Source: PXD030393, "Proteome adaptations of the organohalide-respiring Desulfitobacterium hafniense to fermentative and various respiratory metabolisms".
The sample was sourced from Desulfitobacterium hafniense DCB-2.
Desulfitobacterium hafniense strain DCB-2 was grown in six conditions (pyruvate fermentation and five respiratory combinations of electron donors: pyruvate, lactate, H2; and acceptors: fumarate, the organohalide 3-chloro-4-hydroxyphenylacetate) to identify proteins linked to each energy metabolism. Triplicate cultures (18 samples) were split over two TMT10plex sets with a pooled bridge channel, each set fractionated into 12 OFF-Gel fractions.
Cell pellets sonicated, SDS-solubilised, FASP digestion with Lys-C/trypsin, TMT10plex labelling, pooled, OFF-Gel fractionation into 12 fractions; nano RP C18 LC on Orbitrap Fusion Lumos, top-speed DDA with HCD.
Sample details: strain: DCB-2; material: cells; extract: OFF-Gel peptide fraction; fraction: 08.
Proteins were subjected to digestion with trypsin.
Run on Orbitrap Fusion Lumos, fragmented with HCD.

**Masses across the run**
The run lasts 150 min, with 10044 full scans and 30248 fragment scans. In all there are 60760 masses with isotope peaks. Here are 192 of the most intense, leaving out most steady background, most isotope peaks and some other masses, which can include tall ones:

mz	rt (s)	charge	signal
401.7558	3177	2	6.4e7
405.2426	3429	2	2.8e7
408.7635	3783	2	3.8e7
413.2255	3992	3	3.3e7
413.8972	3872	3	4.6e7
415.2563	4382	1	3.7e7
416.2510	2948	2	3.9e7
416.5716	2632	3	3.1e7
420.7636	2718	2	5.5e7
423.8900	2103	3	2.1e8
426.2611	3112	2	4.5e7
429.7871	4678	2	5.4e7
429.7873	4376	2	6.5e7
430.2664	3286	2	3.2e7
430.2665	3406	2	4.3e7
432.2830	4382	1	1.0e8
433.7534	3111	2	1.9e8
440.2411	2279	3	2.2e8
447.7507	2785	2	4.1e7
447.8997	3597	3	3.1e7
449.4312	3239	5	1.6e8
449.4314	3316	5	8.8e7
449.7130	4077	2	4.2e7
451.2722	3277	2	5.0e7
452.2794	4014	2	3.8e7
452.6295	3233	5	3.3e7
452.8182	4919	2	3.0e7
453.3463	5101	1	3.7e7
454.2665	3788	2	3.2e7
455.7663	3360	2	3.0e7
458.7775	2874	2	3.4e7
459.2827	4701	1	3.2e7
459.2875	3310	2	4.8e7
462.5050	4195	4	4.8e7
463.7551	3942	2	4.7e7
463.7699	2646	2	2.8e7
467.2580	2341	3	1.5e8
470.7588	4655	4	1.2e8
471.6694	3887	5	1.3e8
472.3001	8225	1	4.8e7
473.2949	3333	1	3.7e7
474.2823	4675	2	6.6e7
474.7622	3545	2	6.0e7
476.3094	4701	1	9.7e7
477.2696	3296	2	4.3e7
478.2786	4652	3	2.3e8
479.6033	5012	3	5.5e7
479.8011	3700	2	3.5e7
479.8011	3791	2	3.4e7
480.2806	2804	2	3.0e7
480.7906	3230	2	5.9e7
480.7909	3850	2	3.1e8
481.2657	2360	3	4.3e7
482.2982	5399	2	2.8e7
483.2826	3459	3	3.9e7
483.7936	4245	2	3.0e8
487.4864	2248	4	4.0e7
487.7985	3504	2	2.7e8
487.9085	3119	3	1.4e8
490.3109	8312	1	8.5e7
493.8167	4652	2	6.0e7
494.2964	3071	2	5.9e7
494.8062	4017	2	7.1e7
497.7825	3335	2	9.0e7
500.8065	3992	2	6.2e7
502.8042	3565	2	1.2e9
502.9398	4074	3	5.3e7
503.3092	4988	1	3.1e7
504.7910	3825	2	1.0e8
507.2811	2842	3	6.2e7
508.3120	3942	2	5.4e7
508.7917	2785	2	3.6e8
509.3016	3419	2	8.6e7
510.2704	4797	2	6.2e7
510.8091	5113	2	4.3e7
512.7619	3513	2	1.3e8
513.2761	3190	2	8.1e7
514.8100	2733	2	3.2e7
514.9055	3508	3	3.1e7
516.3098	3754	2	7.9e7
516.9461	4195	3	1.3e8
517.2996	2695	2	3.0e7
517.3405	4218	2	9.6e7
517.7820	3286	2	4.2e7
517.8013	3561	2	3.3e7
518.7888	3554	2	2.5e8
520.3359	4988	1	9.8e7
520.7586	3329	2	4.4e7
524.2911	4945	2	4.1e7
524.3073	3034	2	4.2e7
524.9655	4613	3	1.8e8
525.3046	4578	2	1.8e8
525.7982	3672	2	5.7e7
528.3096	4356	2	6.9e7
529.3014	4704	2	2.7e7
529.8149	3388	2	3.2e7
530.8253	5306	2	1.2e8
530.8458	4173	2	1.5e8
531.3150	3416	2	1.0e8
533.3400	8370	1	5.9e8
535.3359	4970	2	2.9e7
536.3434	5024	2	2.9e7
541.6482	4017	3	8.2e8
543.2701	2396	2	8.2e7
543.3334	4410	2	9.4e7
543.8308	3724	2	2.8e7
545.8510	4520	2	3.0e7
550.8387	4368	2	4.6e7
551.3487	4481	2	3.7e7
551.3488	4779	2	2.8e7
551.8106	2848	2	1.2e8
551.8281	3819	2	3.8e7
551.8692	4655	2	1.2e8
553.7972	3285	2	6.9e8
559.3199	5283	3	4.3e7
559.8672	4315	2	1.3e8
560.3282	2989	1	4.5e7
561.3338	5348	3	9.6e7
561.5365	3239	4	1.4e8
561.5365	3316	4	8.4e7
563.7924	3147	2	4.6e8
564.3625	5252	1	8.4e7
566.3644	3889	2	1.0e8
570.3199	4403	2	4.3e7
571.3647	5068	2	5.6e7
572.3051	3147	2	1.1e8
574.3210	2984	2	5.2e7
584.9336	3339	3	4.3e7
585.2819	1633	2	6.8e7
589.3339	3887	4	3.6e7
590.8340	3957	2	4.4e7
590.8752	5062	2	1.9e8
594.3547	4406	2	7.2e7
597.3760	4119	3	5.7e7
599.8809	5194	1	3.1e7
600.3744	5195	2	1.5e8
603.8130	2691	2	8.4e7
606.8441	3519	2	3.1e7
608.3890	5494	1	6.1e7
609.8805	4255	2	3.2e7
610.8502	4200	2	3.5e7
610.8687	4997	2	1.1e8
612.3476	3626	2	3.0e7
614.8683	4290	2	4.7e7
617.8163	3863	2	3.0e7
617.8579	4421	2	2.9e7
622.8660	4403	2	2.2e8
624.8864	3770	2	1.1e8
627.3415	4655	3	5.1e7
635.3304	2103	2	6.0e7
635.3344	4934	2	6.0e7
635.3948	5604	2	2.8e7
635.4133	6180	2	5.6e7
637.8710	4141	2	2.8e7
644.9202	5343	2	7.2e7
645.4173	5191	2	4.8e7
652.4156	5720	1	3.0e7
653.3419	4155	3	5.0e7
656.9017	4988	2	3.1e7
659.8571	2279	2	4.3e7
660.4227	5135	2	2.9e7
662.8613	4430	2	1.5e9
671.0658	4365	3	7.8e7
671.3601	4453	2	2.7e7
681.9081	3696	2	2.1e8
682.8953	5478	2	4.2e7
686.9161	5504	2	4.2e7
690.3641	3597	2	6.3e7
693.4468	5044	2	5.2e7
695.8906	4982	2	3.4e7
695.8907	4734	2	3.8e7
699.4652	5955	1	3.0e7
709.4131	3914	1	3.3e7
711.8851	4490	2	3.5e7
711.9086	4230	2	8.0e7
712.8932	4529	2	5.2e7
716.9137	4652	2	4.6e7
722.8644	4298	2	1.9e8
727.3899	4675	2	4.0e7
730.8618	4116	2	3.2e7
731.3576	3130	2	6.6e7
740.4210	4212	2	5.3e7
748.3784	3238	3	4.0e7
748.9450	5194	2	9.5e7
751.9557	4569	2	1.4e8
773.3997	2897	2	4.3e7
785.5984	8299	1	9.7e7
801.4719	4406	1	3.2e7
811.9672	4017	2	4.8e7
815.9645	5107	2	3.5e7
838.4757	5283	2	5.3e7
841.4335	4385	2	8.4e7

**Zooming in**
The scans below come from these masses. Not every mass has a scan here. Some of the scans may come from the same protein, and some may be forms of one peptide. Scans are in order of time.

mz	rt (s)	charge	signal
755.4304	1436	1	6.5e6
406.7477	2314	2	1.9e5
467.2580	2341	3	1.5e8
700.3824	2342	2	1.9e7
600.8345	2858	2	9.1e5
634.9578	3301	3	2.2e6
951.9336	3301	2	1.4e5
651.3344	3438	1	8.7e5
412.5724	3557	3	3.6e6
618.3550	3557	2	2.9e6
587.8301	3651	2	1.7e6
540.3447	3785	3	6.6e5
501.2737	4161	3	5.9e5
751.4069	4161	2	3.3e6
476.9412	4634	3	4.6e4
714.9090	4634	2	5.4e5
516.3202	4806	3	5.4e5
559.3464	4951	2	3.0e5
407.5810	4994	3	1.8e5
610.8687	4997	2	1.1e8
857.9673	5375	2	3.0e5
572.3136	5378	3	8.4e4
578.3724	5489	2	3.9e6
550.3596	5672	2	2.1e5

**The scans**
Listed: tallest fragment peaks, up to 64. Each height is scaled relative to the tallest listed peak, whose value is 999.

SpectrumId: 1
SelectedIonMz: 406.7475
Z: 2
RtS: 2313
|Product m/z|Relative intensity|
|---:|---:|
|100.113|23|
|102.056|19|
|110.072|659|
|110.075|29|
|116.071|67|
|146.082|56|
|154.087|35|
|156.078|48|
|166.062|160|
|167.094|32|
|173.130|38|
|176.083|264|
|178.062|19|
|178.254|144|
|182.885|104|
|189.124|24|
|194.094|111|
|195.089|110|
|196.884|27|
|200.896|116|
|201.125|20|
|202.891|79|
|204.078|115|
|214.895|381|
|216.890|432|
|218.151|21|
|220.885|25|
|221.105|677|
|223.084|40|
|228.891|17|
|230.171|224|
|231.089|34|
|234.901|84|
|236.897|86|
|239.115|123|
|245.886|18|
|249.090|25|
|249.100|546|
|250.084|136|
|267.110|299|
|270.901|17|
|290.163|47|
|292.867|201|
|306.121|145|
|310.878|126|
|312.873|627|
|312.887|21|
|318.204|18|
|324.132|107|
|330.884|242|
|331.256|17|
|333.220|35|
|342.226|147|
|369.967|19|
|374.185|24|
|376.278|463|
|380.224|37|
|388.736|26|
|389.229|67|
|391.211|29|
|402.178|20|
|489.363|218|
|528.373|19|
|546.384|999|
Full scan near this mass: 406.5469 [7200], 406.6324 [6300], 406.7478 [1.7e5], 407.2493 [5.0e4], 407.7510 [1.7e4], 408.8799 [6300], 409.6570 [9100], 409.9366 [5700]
Proposed sequence: not identified

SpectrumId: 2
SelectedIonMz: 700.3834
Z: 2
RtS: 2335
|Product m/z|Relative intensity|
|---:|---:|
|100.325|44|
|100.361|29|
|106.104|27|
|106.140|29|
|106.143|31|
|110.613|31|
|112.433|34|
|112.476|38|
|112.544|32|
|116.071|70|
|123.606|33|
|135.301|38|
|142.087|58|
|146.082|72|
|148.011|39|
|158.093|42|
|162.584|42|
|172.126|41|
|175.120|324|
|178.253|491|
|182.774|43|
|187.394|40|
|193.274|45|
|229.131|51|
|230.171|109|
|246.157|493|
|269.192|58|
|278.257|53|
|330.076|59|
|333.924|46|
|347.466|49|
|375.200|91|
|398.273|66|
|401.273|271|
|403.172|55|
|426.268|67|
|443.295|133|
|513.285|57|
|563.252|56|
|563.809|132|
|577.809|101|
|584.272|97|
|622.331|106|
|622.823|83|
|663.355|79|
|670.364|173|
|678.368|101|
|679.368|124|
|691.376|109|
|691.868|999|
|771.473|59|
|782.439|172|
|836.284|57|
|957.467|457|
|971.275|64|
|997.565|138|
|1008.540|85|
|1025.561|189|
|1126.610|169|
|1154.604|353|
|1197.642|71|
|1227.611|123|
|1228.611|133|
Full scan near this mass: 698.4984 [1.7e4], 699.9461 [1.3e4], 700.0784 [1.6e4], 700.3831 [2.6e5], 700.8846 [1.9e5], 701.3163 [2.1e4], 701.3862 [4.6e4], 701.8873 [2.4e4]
Proposed sequence: [+229.1629]-GRPASTPEEAR
ID confidence: strong, 90%
Fragment annotation: y_1 (175.120) | y_2 (246.157) | y_3 (375.200) | y_9 (957.467) | b_2 (443.295) | b_8 (1025.561) | b_8(2+) (513.285) | b_9 (1154.604) | b_9(2+) (577.809) | y_1-NH3 (158.093) | y_2-NH3 (229.131) | y_5-NH3 (584.272) | b_2-NH3 (426.268) | b_6-NH3 (782.439) | b_8-NH3 (1008.540) | a_8 (997.565) | a_9 (1126.610) | p-H2O(2+) (691.376) | p-NH3(2+) (691.868) | tag ion (230.171)

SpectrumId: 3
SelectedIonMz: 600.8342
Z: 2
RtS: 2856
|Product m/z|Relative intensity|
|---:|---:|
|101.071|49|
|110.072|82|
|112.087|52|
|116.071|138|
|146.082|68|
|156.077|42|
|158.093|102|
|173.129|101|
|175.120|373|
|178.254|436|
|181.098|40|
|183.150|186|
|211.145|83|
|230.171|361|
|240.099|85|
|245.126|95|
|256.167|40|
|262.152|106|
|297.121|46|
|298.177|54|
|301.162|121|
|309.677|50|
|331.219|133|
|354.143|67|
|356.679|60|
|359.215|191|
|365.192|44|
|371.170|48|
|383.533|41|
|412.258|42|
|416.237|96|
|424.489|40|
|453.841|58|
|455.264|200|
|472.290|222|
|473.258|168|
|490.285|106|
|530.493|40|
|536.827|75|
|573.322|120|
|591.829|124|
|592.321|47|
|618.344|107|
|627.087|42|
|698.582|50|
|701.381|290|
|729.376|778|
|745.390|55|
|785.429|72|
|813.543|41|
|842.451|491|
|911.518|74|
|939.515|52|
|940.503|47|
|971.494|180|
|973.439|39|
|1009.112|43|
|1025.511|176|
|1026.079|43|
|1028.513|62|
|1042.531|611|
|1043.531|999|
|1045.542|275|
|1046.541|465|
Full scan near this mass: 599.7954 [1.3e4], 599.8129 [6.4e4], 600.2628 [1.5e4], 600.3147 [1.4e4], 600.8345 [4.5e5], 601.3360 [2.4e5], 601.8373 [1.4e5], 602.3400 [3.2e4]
Proposed sequence: [+229.1629]-EGGQQPLSR
ID confidence: very strong, 99%
Fragment annotation: y_1 (175.120) | y_2 (262.152) | y_4 (472.290) | y_7 (785.429) | y_8 (842.451) | b_1 (359.215) | b_2 (416.237) | b_3 (473.258) | b_5 (729.376) | b_7 (939.515) | y_1-NH3 (158.093) | y_2-NH3 (245.126) | y_4-NH3 (455.264) | a_1 (331.219) | a_5 (701.381) | a_7 (911.518) | p-H2O(2+) (591.829) | p-NH3(2+) (592.321) | int. PLS (298.177) | int. GGQQ (371.170) | Imm-Q (101.071) | Imm-R-NH3 (112.087) | tag ion (230.171)

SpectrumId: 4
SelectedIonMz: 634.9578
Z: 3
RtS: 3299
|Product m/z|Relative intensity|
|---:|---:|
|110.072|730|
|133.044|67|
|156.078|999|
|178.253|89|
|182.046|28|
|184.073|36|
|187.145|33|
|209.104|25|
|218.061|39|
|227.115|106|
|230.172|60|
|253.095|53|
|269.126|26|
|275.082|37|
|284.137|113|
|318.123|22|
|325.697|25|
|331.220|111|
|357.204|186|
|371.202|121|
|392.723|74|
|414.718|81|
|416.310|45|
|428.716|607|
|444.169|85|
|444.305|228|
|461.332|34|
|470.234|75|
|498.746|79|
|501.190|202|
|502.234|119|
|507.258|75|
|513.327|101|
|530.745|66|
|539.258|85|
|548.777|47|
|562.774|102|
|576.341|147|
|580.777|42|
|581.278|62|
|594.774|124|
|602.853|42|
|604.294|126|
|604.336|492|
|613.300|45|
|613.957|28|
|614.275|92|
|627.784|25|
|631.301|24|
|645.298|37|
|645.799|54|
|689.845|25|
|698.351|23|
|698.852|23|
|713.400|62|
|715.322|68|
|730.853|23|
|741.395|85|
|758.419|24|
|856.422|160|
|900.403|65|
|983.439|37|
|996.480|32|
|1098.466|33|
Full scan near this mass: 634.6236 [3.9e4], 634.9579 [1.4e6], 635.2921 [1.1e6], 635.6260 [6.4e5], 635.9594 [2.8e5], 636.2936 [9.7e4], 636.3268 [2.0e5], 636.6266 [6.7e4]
Proposed sequence: [+229.1629]-TLC[+57.0215]HDM[+15.9949]GQTLGC[+57.0215]GAH
ID confidence: very strong, 99%
Fragment annotation: y_1 (156.078) | y_2 (227.115) | y_3 (284.137) | y_4 (444.169) | y_5 (501.190) | y_6 (614.275) | y_7 (715.322) | y_9 (900.403) | b_1 (331.220) | b_2 (444.305) | b_3 (604.336) | b_4 (741.395) | b_4(2+) (371.202) | b_5 (856.422) | b_5(2+) (428.716) | b_6(2+) (502.234) | b_7(2+) (530.745) | b_8(2+) (594.774) | b_9(2+) (645.298) | y_2-H2O (209.104) | y_10-CH4SO (983.439) | y_11-CH4SO (1098.466) | b_7-CH4SO (996.480) | a_2 (416.310) | a_3 (576.341) | a_4 (713.400) | int. GC[+57.0215] (218.061) | int. HD (253.095) | int. GC[+57.0215]G (275.082) | Imm-H (110.072) | Imm-C(cam) (133.044) | tag ion (230.172) | b_9(2+)+i (645.799)

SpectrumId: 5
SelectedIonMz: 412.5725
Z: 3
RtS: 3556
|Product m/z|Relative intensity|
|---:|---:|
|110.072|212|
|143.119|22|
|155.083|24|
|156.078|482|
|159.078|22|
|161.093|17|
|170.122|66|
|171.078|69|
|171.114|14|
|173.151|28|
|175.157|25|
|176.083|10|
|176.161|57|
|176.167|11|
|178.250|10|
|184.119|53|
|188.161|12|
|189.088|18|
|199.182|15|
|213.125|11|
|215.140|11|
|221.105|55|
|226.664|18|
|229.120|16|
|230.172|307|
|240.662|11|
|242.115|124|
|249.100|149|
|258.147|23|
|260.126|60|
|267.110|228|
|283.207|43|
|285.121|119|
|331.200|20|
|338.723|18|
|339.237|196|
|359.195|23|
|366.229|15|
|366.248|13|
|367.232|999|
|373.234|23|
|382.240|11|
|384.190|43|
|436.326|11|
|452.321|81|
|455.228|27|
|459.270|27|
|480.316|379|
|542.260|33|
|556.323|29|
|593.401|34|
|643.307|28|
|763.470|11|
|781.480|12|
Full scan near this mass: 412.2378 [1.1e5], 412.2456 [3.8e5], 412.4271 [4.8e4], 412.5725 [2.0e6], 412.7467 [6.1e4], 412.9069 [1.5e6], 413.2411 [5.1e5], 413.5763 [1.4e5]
Proposed sequence: [+229.1629]-HIITSAVEH
ID confidence: very strong, 99%
Fragment annotation: y_1 (156.078) | y_2 (285.121) | y_3 (384.190) | y_4 (455.228) | y_5 (542.260) | y_6 (643.307) | b_1 (367.232) | b_1(2+) (184.119) | b_2 (480.316) | b_2(2+) (240.662) | b_3 (593.401) | b_5 (781.480) | y_2-H2O (267.110) | b_4-H2O(2+) (338.723) | b_5-H2O (763.470) | b_5-H2O(2+) (382.240) | a_1 (339.237) | a_2 (452.321) | int. AV-CO (143.119) | int. SA (159.078) | int. TS-CO (161.093) | int. TS-H2O (171.078) | int. AV (171.114) | int. TS (189.088) | int. IT (215.140) | int. VE (229.120) | int. TSA-H2O (242.115) | int. SAV (258.147) | int. TSA (260.126) | int. TSAV (359.195) | Imm-H (110.072) | tag ion (230.172)

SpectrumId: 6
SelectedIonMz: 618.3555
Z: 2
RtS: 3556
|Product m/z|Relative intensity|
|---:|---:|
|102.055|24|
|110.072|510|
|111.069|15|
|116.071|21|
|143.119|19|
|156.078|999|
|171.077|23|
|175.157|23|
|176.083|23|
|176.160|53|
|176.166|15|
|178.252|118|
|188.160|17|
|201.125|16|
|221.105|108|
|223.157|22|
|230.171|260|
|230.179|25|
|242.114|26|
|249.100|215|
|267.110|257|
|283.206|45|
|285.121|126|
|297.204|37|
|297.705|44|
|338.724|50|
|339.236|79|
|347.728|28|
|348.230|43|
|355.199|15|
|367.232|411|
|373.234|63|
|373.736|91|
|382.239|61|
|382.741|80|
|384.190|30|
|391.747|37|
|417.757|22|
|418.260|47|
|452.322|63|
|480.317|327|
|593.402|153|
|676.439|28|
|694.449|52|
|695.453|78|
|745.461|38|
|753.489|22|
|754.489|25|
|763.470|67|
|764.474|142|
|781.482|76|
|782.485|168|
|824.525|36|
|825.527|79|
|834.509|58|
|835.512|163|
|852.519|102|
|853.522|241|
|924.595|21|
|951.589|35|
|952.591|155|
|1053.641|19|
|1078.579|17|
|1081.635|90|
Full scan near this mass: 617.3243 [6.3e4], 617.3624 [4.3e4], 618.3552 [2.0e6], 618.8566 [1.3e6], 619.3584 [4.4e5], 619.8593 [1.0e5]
Same neutral mass as scan 5, at another charge and at about the same time. The peaks in common include that scan's b_1, b_2, b_3, b_5, y_1, y_2 and y_3.
Proposed sequence: [+229.1629]-HIITSAVEH
ID confidence: very strong, 99%
Fragment annotation: y_1 (156.078) | y_2 (285.121) | y_3 (384.190) | b_1 (367.232) | b_2 (480.317) | b_3 (593.402) | b_4 (694.449) | b_4(2+) (347.728) | b_5 (781.482) | b_6 (852.519) | b_7 (951.589) | y_2-H2O (267.110) | b_4-H2O (676.439) | b_4-H2O(2+) (338.724) | b_5-H2O (763.470) | b_5-H2O(2+) (382.239) | b_6-H2O (834.509) | b_6-H2O(2+) (417.757) | a_1 (339.236) | a_2 (452.322) | a_5 (753.489) | a_6 (824.525) | Imm-E (102.055) | Imm-H (110.072) | tag ion (230.171)

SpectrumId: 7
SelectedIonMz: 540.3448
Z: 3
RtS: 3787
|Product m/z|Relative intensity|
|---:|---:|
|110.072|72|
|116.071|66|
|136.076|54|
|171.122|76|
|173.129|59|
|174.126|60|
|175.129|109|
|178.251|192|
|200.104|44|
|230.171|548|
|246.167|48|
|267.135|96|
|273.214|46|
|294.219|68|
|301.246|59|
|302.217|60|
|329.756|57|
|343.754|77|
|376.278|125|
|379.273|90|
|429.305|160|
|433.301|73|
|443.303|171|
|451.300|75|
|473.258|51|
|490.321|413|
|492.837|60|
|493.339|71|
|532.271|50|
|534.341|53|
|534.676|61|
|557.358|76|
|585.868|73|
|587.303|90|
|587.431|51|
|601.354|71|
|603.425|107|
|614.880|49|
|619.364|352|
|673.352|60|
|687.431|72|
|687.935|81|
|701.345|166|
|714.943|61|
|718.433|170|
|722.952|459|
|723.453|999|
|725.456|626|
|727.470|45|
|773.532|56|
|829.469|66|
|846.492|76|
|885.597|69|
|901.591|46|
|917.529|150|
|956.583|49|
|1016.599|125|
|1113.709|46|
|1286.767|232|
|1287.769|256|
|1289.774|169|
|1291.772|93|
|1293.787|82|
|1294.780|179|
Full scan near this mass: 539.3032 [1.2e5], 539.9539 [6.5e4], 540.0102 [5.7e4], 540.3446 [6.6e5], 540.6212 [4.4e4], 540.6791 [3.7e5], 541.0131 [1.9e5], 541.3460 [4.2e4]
Proposed sequence: [+229.1629]-VEVSAGAARLGK[+229.1629] selected as M+3
ID confidence: weak, 45%
Other possibilities: [+229.1629]-K[+229.1629]GGISVDQK[+229.1629] - very weak, 10%
Fragment annotation for the first candidate: y_1 (376.278) | y_2 (433.301) | y_5 (773.532) | y_7 (901.591) | y_7(2+) (451.300) | y_11 (1287.769) | b_3 (557.358) | a_1 (301.246) | tag ion (230.171)

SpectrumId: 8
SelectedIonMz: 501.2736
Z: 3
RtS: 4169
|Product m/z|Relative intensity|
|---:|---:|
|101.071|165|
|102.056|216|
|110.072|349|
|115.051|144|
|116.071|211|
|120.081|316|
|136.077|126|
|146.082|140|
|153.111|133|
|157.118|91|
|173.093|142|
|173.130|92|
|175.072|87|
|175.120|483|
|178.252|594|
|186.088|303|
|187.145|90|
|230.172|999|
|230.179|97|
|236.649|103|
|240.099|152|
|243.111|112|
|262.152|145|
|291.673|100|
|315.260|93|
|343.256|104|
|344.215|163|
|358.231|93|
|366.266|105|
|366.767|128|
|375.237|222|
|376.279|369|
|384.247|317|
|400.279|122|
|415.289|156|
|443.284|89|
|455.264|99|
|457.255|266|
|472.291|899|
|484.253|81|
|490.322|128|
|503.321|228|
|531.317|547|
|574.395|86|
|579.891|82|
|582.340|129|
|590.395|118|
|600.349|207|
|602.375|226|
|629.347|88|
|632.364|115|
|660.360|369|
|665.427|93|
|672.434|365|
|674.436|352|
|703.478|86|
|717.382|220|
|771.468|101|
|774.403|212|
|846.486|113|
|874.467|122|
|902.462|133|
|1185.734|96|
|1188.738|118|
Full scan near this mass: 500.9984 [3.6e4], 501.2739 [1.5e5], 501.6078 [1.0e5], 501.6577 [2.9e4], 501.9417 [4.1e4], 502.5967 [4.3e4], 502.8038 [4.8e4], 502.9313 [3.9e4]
Compared with scan 3, this peptide measures about 301.15 Da heavier. Shared peaks include scan 3's y_1, y_2 and y_4. Moved by the same mass: scan 3's b_1 to 660.360 (b_4 here), b_2 to 717.382 (b_5 here), b_3 to 774.403 (b_6 here).
Proposed sequence: [+229.1629]-PGFEGGQQPLSR
ID confidence: very strong, 99%
Fragment annotation: y_1 (175.120) | y_2 (262.152) | y_3 (375.237) | y_4 (472.291) | y_4(2+) (236.649) | y_5 (600.349) | b_2 (384.247) | b_3 (531.317) | b_4 (660.360) | b_5 (717.382) | b_6 (774.403) | b_7 (902.462) | y_4-NH3 (455.264) | y_5-H2O (582.340) | y_5-H2O(2+) (291.673) | a_3 (503.321) | a_4 (632.364) | a_7 (874.467) | int. GGQ (243.111) | Imm-Q (101.071) | Imm-E (102.056) | Imm-F (120.081) | tag ion (230.172)

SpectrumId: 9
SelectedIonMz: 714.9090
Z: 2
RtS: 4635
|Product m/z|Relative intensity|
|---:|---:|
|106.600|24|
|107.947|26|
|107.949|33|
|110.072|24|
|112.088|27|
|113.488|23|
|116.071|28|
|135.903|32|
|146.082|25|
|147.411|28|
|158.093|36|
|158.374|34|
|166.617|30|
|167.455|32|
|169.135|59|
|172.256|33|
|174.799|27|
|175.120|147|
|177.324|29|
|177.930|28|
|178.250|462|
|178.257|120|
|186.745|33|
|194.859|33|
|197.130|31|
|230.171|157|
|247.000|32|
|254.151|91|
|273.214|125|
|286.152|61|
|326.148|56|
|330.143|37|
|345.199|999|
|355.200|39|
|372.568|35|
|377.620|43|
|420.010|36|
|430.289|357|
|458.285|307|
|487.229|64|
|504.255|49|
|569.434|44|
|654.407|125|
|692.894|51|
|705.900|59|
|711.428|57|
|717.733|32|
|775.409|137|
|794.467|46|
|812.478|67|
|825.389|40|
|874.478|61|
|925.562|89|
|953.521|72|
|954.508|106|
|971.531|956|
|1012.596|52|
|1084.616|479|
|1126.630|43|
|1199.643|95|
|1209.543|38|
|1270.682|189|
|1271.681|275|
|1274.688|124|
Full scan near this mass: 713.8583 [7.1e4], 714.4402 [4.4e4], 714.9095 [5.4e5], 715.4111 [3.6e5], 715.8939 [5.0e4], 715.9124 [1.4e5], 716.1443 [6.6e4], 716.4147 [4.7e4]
Proposed sequence: [+229.1629]-DIPVGTLSGGQR
ID confidence: very strong, 99%
Fragment annotation: y_1 (175.120) | y_5 (504.255) | y_8 (775.409) | y_9 (874.478) | y_10 (971.531) | y_11 (1084.616) | b_1 (345.199) | b_2 (458.285) | b_4 (654.407) | b_5 (711.428) | b_6 (812.478) | b_7 (925.562) | b_8 (1012.596) | b_10 (1126.630) | y_1-NH3 (158.093) | y_2-NH3 (286.152) | y_5-NH3 (487.229) | y_10-H2O (953.521) | y_10-NH3 (954.508) | b_6-H2O (794.467) | a_2 (430.289) | p-H2O(2+) (705.900) | int. PV-CO (169.135) | int. PV (197.130) | int. PVG (254.151) | int. SGGQ (330.143) | int. PVGT (355.200) | Imm-R-NH3 (112.088) | tag ion (230.171)

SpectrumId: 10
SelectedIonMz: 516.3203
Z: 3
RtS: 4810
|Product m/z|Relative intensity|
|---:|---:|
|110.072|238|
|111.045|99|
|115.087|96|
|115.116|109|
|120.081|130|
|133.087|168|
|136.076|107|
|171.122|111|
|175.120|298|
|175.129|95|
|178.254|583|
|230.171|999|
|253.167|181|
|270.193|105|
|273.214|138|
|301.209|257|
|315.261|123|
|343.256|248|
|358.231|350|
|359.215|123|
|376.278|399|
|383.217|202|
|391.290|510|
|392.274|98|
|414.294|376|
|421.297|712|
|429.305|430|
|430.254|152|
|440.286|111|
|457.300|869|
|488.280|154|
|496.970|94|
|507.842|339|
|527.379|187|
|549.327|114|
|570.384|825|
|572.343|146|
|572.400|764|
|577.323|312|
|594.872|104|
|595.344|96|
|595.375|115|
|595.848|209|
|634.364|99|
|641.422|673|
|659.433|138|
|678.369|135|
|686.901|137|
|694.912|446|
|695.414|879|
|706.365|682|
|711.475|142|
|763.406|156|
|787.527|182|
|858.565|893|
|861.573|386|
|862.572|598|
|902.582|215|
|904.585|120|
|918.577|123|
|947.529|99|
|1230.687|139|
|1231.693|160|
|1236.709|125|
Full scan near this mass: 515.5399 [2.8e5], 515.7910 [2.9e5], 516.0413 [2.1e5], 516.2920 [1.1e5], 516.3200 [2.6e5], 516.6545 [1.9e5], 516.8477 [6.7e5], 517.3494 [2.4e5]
Proposed sequence: [+229.1629]-EAFELRPVK[+229.1629]
ID confidence: very strong, 99%
Fragment annotation: y_1 (376.278) | y_3 (572.400) | y_5(2+) (421.297) | y_8(2+) (594.872) | b_1 (359.215) | b_2 (430.254) | b_3 (577.323) | b_4 (706.365) | b_6(2+) (488.280) | y_4-NH3 (711.475) | a_3 (549.327) | a_4 (678.369) | Imm-F (120.081) | tag ion (230.171) | y_8(2+)+i (595.375)

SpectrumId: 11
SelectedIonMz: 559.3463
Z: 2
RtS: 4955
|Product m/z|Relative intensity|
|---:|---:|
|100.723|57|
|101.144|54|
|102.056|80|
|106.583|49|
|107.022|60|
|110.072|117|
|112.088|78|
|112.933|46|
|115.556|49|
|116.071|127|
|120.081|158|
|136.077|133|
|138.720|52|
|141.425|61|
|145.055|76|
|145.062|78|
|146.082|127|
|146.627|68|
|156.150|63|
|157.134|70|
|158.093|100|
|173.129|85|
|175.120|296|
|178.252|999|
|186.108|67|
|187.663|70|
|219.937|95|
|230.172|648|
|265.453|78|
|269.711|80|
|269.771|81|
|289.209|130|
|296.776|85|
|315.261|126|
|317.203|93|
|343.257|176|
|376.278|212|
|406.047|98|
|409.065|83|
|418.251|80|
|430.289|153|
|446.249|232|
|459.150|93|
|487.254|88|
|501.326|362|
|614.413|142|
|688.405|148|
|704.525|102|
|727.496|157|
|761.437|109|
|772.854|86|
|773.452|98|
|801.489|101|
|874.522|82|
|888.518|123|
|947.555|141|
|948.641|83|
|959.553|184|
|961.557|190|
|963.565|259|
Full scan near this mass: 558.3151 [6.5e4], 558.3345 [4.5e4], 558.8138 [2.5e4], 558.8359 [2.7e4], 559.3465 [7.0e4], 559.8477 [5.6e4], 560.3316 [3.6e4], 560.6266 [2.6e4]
Proposed sequence: [+229.1629]-SIAILSER
ID confidence: strong, 85%
Fragment annotation: y_1 (175.120) | y_6 (688.405) | y_7 (801.489) | b_1 (317.203) | b_2 (430.289) | b_3 (501.326) | b_4 (614.413) | b_5 (727.496) | y_1-NH3 (158.093) | y_4-NH3 (487.254) | a_1 (289.209) | Imm-E (102.056) | Imm-R-NH3 (112.088) | tag ion (230.172)

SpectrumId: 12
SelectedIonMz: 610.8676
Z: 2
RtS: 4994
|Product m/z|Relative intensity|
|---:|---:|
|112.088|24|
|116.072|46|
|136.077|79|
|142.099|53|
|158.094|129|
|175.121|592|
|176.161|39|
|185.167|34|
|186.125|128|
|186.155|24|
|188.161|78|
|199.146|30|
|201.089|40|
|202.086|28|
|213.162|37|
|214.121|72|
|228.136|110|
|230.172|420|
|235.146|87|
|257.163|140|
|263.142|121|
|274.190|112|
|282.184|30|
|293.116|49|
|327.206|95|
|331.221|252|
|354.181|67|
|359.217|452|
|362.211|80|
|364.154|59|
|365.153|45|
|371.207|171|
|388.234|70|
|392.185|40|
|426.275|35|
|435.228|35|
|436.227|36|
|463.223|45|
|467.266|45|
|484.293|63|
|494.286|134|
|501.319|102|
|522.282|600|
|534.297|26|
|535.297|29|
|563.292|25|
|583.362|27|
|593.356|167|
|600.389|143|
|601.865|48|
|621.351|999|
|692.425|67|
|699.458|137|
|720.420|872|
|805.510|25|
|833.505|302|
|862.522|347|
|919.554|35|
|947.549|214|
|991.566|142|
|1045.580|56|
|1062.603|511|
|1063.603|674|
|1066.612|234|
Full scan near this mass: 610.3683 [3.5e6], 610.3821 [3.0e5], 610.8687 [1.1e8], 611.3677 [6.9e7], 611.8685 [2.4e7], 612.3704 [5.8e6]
Proposed sequence: [+229.1629]-EYVVLNVR
ID confidence: very strong, 99%
Fragment annotation: y_1 (175.121) | y_2 (274.190) | y_3 (388.234) | y_4 (501.319) | y_5 (600.389) | y_6 (699.458) | y_7 (862.522) | b_1 (359.217) | b_2 (522.282) | b_3 (621.351) | b_4 (720.420) | b_5 (833.505) | b_6 (947.549) | y_1-NH3 (158.094) | y_2-NH3 (257.163) | y_3-NH3 (371.207) | y_4-NH3 (484.293) | y_5-NH3 (583.362) | a_1 (331.221) | a_2 (494.286) | a_3 (593.356) | a_4 (692.425) | a_5 (805.510) | a_6 (919.554) | p-H2O(2+) (601.865) | int. VL-CO (185.167) | int. NV-CO (186.125) | int. VV (199.146) | int. VL (213.162) | int. NV (214.121) | int. LN (228.136) | int. YV-CO (235.146) | int. YV (263.142) | int. VLN (327.206) | int. YVV (362.211) | int. VVLN (426.275) | Imm-R-NH3 (112.088) | Imm-Y (136.077) | tag ion (230.172)

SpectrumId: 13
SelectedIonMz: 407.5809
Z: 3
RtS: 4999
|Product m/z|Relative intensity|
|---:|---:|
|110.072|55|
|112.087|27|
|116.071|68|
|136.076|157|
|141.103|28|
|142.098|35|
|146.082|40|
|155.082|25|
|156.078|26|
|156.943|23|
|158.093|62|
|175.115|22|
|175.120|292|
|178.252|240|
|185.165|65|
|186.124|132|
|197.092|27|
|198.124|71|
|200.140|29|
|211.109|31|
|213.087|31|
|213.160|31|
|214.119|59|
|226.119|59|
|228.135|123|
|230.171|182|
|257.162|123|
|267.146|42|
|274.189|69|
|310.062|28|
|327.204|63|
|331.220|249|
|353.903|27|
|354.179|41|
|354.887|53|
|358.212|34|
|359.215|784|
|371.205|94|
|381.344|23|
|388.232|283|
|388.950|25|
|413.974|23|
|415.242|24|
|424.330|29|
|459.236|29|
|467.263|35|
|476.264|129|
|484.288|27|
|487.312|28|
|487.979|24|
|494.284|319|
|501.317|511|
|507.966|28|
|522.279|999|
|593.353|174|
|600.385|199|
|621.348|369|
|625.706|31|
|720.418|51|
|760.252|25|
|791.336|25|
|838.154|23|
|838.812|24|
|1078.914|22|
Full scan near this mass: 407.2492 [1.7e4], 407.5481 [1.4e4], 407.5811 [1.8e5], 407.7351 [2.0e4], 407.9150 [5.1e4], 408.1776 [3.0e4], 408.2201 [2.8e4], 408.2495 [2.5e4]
Same neutral mass as scan 12, in a different charge state and at about the same time. Recurring here: that scan's b_2, b_3, b_4, y_1, y_2, y_3, y_4 and y_5.
Proposed sequence: [+229.1629]-EYVVLNVR
ID confidence: very strong, 99%
Fragment annotation: y_1 (175.120) | y_2 (274.189) | y_3 (388.232) | y_4 (501.317) | y_5 (600.385) | b_1 (359.215) | b_2 (522.279) | b_3 (621.348) | b_4 (720.418) | y_1-NH3 (158.093) | y_2-NH3 (257.162) | y_3-NH3 (371.205) | y_4-NH3 (484.288) | a_1 (331.220) | a_2 (494.284) | a_3 (593.353) | int. VL-CO (185.165) | int. NV-CO (186.124) | int. LN-CO (200.140) | int. VL (213.160) | int. NV (214.119) | int. LN (228.135) | int. VLN (327.204) | Imm-R-NH3 (112.087) | Imm-Y (136.076) | tag ion (230.171)

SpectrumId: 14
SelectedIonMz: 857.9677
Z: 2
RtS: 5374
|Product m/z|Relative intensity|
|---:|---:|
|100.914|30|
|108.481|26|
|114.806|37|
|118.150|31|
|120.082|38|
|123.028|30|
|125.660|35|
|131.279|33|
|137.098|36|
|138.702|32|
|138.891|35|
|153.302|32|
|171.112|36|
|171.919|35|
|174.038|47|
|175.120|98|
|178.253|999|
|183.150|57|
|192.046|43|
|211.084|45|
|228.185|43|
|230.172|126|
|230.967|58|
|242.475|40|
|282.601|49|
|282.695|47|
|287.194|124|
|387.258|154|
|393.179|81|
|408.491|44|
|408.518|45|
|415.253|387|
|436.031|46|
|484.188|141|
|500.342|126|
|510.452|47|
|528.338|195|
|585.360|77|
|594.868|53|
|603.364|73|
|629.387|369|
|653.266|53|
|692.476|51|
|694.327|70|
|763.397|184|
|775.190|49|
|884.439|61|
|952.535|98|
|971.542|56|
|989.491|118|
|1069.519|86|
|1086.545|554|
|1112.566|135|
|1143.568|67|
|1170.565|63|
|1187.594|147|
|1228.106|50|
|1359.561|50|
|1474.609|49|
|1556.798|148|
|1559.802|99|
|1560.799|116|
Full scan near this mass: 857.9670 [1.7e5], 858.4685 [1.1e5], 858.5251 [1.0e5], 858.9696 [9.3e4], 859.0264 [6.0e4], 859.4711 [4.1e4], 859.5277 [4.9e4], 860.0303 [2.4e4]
Proposed sequence: [+229.1629]-GQITPPEC[+57.0215]PLFAR
ID confidence: very strong, 99%
Fragment annotation: y_1 (175.120) | y_5 (603.364) | y_6 (763.397) | y_8 (989.491) | y_9 (1086.545) | y_10 (1187.594) | b_1 (287.194) | b_2 (415.253) | b_3 (528.338) | b_4 (629.387) | b_7 (952.535) | b_8 (1112.566) | y_9-NH3 (1069.519) | y_10-NH3 (1170.565) | a_2 (387.258) | a_3 (500.342) | int. PPEC[+57.0215] (484.188) | int. PPEC[+57.0215]PL (694.327) | Imm-F (120.082) | tag ion (230.172)

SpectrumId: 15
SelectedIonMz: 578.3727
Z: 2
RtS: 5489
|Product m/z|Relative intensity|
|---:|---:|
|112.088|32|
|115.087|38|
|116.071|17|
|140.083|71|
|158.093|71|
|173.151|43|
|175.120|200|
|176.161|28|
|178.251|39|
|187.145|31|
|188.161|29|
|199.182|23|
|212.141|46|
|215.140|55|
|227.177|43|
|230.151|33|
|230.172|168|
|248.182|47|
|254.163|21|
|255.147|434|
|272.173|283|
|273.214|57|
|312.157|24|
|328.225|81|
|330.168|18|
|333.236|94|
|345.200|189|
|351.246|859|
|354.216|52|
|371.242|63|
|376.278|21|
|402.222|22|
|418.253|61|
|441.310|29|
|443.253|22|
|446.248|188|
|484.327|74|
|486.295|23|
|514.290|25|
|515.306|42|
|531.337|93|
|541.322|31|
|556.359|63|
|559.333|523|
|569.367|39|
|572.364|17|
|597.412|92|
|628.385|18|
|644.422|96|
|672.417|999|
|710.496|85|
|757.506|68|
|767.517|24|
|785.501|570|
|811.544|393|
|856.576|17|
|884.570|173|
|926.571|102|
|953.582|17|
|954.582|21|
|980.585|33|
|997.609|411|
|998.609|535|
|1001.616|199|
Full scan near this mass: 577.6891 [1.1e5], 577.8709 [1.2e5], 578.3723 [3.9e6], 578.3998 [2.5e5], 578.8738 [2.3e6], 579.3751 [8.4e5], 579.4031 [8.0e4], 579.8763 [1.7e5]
Proposed sequence: [+229.1629]-DTLLIVPR
ID confidence: very strong, 99%
Fragment annotation: y_1 (175.120) | y_2 (272.173) | y_3 (371.242) | y_4 (484.327) | y_5 (597.412) | y_6 (710.496) | y_7 (811.544) | b_1 (345.200) | b_2 (446.248) | b_3 (559.333) | b_4 (672.417) | b_5 (785.501) | b_6 (884.570) | y_1-NH3 (158.093) | y_2-H2O (254.163) | y_2-NH3 (255.147) | y_3-NH3 (354.216) | b_3-H2O (541.322) | a_2 (418.253) | a_3 (531.337) | a_4 (644.422) | a_5 (757.506) | a_6 (856.576) | p-H2O(2+) (569.367) | int. TL-CO (187.145) | int. LL-CO (199.182) | int. TL (215.140) | int. LL (227.177) | int. TLL (328.225) | int. TLLI (441.310) | Imm-R-NH3 (112.088) | tag ion (230.172)

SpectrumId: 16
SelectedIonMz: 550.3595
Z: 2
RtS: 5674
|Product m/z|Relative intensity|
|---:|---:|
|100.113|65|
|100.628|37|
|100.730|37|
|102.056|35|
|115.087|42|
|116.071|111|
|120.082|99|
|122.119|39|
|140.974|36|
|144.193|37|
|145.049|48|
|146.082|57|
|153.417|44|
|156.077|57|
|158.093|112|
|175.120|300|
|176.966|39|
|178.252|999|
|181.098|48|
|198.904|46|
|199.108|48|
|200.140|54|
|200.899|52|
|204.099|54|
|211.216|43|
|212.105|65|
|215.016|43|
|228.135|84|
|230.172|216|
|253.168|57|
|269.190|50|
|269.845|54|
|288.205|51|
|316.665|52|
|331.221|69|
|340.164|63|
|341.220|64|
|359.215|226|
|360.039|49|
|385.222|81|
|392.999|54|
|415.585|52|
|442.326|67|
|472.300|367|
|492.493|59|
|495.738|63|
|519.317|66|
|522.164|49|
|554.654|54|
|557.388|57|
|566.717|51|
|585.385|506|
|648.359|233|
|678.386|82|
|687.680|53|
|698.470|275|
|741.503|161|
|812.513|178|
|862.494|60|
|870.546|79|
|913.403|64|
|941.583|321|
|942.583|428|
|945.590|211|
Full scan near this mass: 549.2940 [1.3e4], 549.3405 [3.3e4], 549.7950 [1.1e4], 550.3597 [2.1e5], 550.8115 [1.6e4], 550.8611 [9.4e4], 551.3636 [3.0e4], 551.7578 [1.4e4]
Proposed sequence: [+229.1629]-ELLINLR
ID confidence: very strong, 98%
Fragment annotation: y_1 (175.120) | y_2 (288.205) | y_6 (741.503) | b_1 (359.215) | b_2 (472.300) | b_3 (585.385) | b_4 (698.470) | b_5 (812.513) | y_1-NH3 (158.093) | y_3-NH3 (385.222) | a_1 (331.221) | a_3 (557.388) | int. LIN (341.220) | Imm-E (102.056) | tag ion (230.172)

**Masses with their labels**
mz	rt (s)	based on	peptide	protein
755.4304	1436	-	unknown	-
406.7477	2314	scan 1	unknown	-
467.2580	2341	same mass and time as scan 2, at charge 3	[+229.1629]-GRPASTPEEAR	Succinate--CoA ligase (ADP-forming) (B8G051)
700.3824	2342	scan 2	[+229.1629]-GRPASTPEEAR	Succinate--CoA ligase (ADP-forming) (B8G051)
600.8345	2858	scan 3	[+229.1629]-EGGQQPLSR	rplO
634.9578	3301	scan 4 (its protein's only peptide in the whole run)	[+229.1629]-TLC[+57.0215]HDM[+15.9949]GQTLGC[+57.0215]GAH	truB (rests on one peptide)
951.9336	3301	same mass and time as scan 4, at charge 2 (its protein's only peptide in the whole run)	[+229.1629]-TLC[+57.0215]HDM[+15.9949]GQTLGC[+57.0215]GAH	truB (rests on one peptide)
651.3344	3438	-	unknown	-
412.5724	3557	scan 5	[+229.1629]-HIITSAVEH	iscS
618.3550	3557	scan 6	[+229.1629]-HIITSAVEH	iscS
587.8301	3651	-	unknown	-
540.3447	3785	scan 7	[+229.1629]-VEVSAGAARLGK[+229.1629] selected as M+3 (only a guess)	ABC transporter related (B8G1I7), if the peptide is right
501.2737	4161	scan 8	[+229.1629]-PGFEGGQQPLSR	rplO
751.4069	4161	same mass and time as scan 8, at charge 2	[+229.1629]-PGFEGGQQPLSR	rplO
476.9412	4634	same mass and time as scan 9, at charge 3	[+229.1629]-DIPVGTLSGGQR	ABC transporter related (B8G1I7)
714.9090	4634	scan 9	[+229.1629]-DIPVGTLSGGQR	ABC transporter related (B8G1I7)
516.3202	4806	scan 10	[+229.1629]-EAFELRPVK[+229.1629]	rph
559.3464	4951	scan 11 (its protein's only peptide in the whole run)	[+229.1629]-SIAILSER	Glyceraldehyde-3-phosphate dehydrogenase (B8FW51) (rests on one peptide)
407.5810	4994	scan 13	[+229.1629]-EYVVLNVR	rplO
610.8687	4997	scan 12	[+229.1629]-EYVVLNVR	rplO
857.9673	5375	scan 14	[+229.1629]-GQITPPEC[+57.0215]PLFAR	Hydrogenase expression/formation protein HypD (B8FQW4)
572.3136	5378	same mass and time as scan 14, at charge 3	[+229.1629]-GQITPPEC[+57.0215]PLFAR	Hydrogenase expression/formation protein HypD (B8FQW4)
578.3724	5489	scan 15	[+229.1629]-DTLLIVPR	Phospho-2-dehydro-3-deoxyheptonate aldolase (B8FUD1)
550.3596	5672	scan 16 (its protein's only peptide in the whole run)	[+229.1629]-ELLINLR	Abi family protein (B8FXQ4) (rests on one peptide)

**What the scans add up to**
- Scans 3, 8, 12 and 13: 3 peptides of Large ribosomal subunit protein uL15 (rplO, B8G1Y5). These scans cover residues 48-59 and 73-80 of its 147 residues.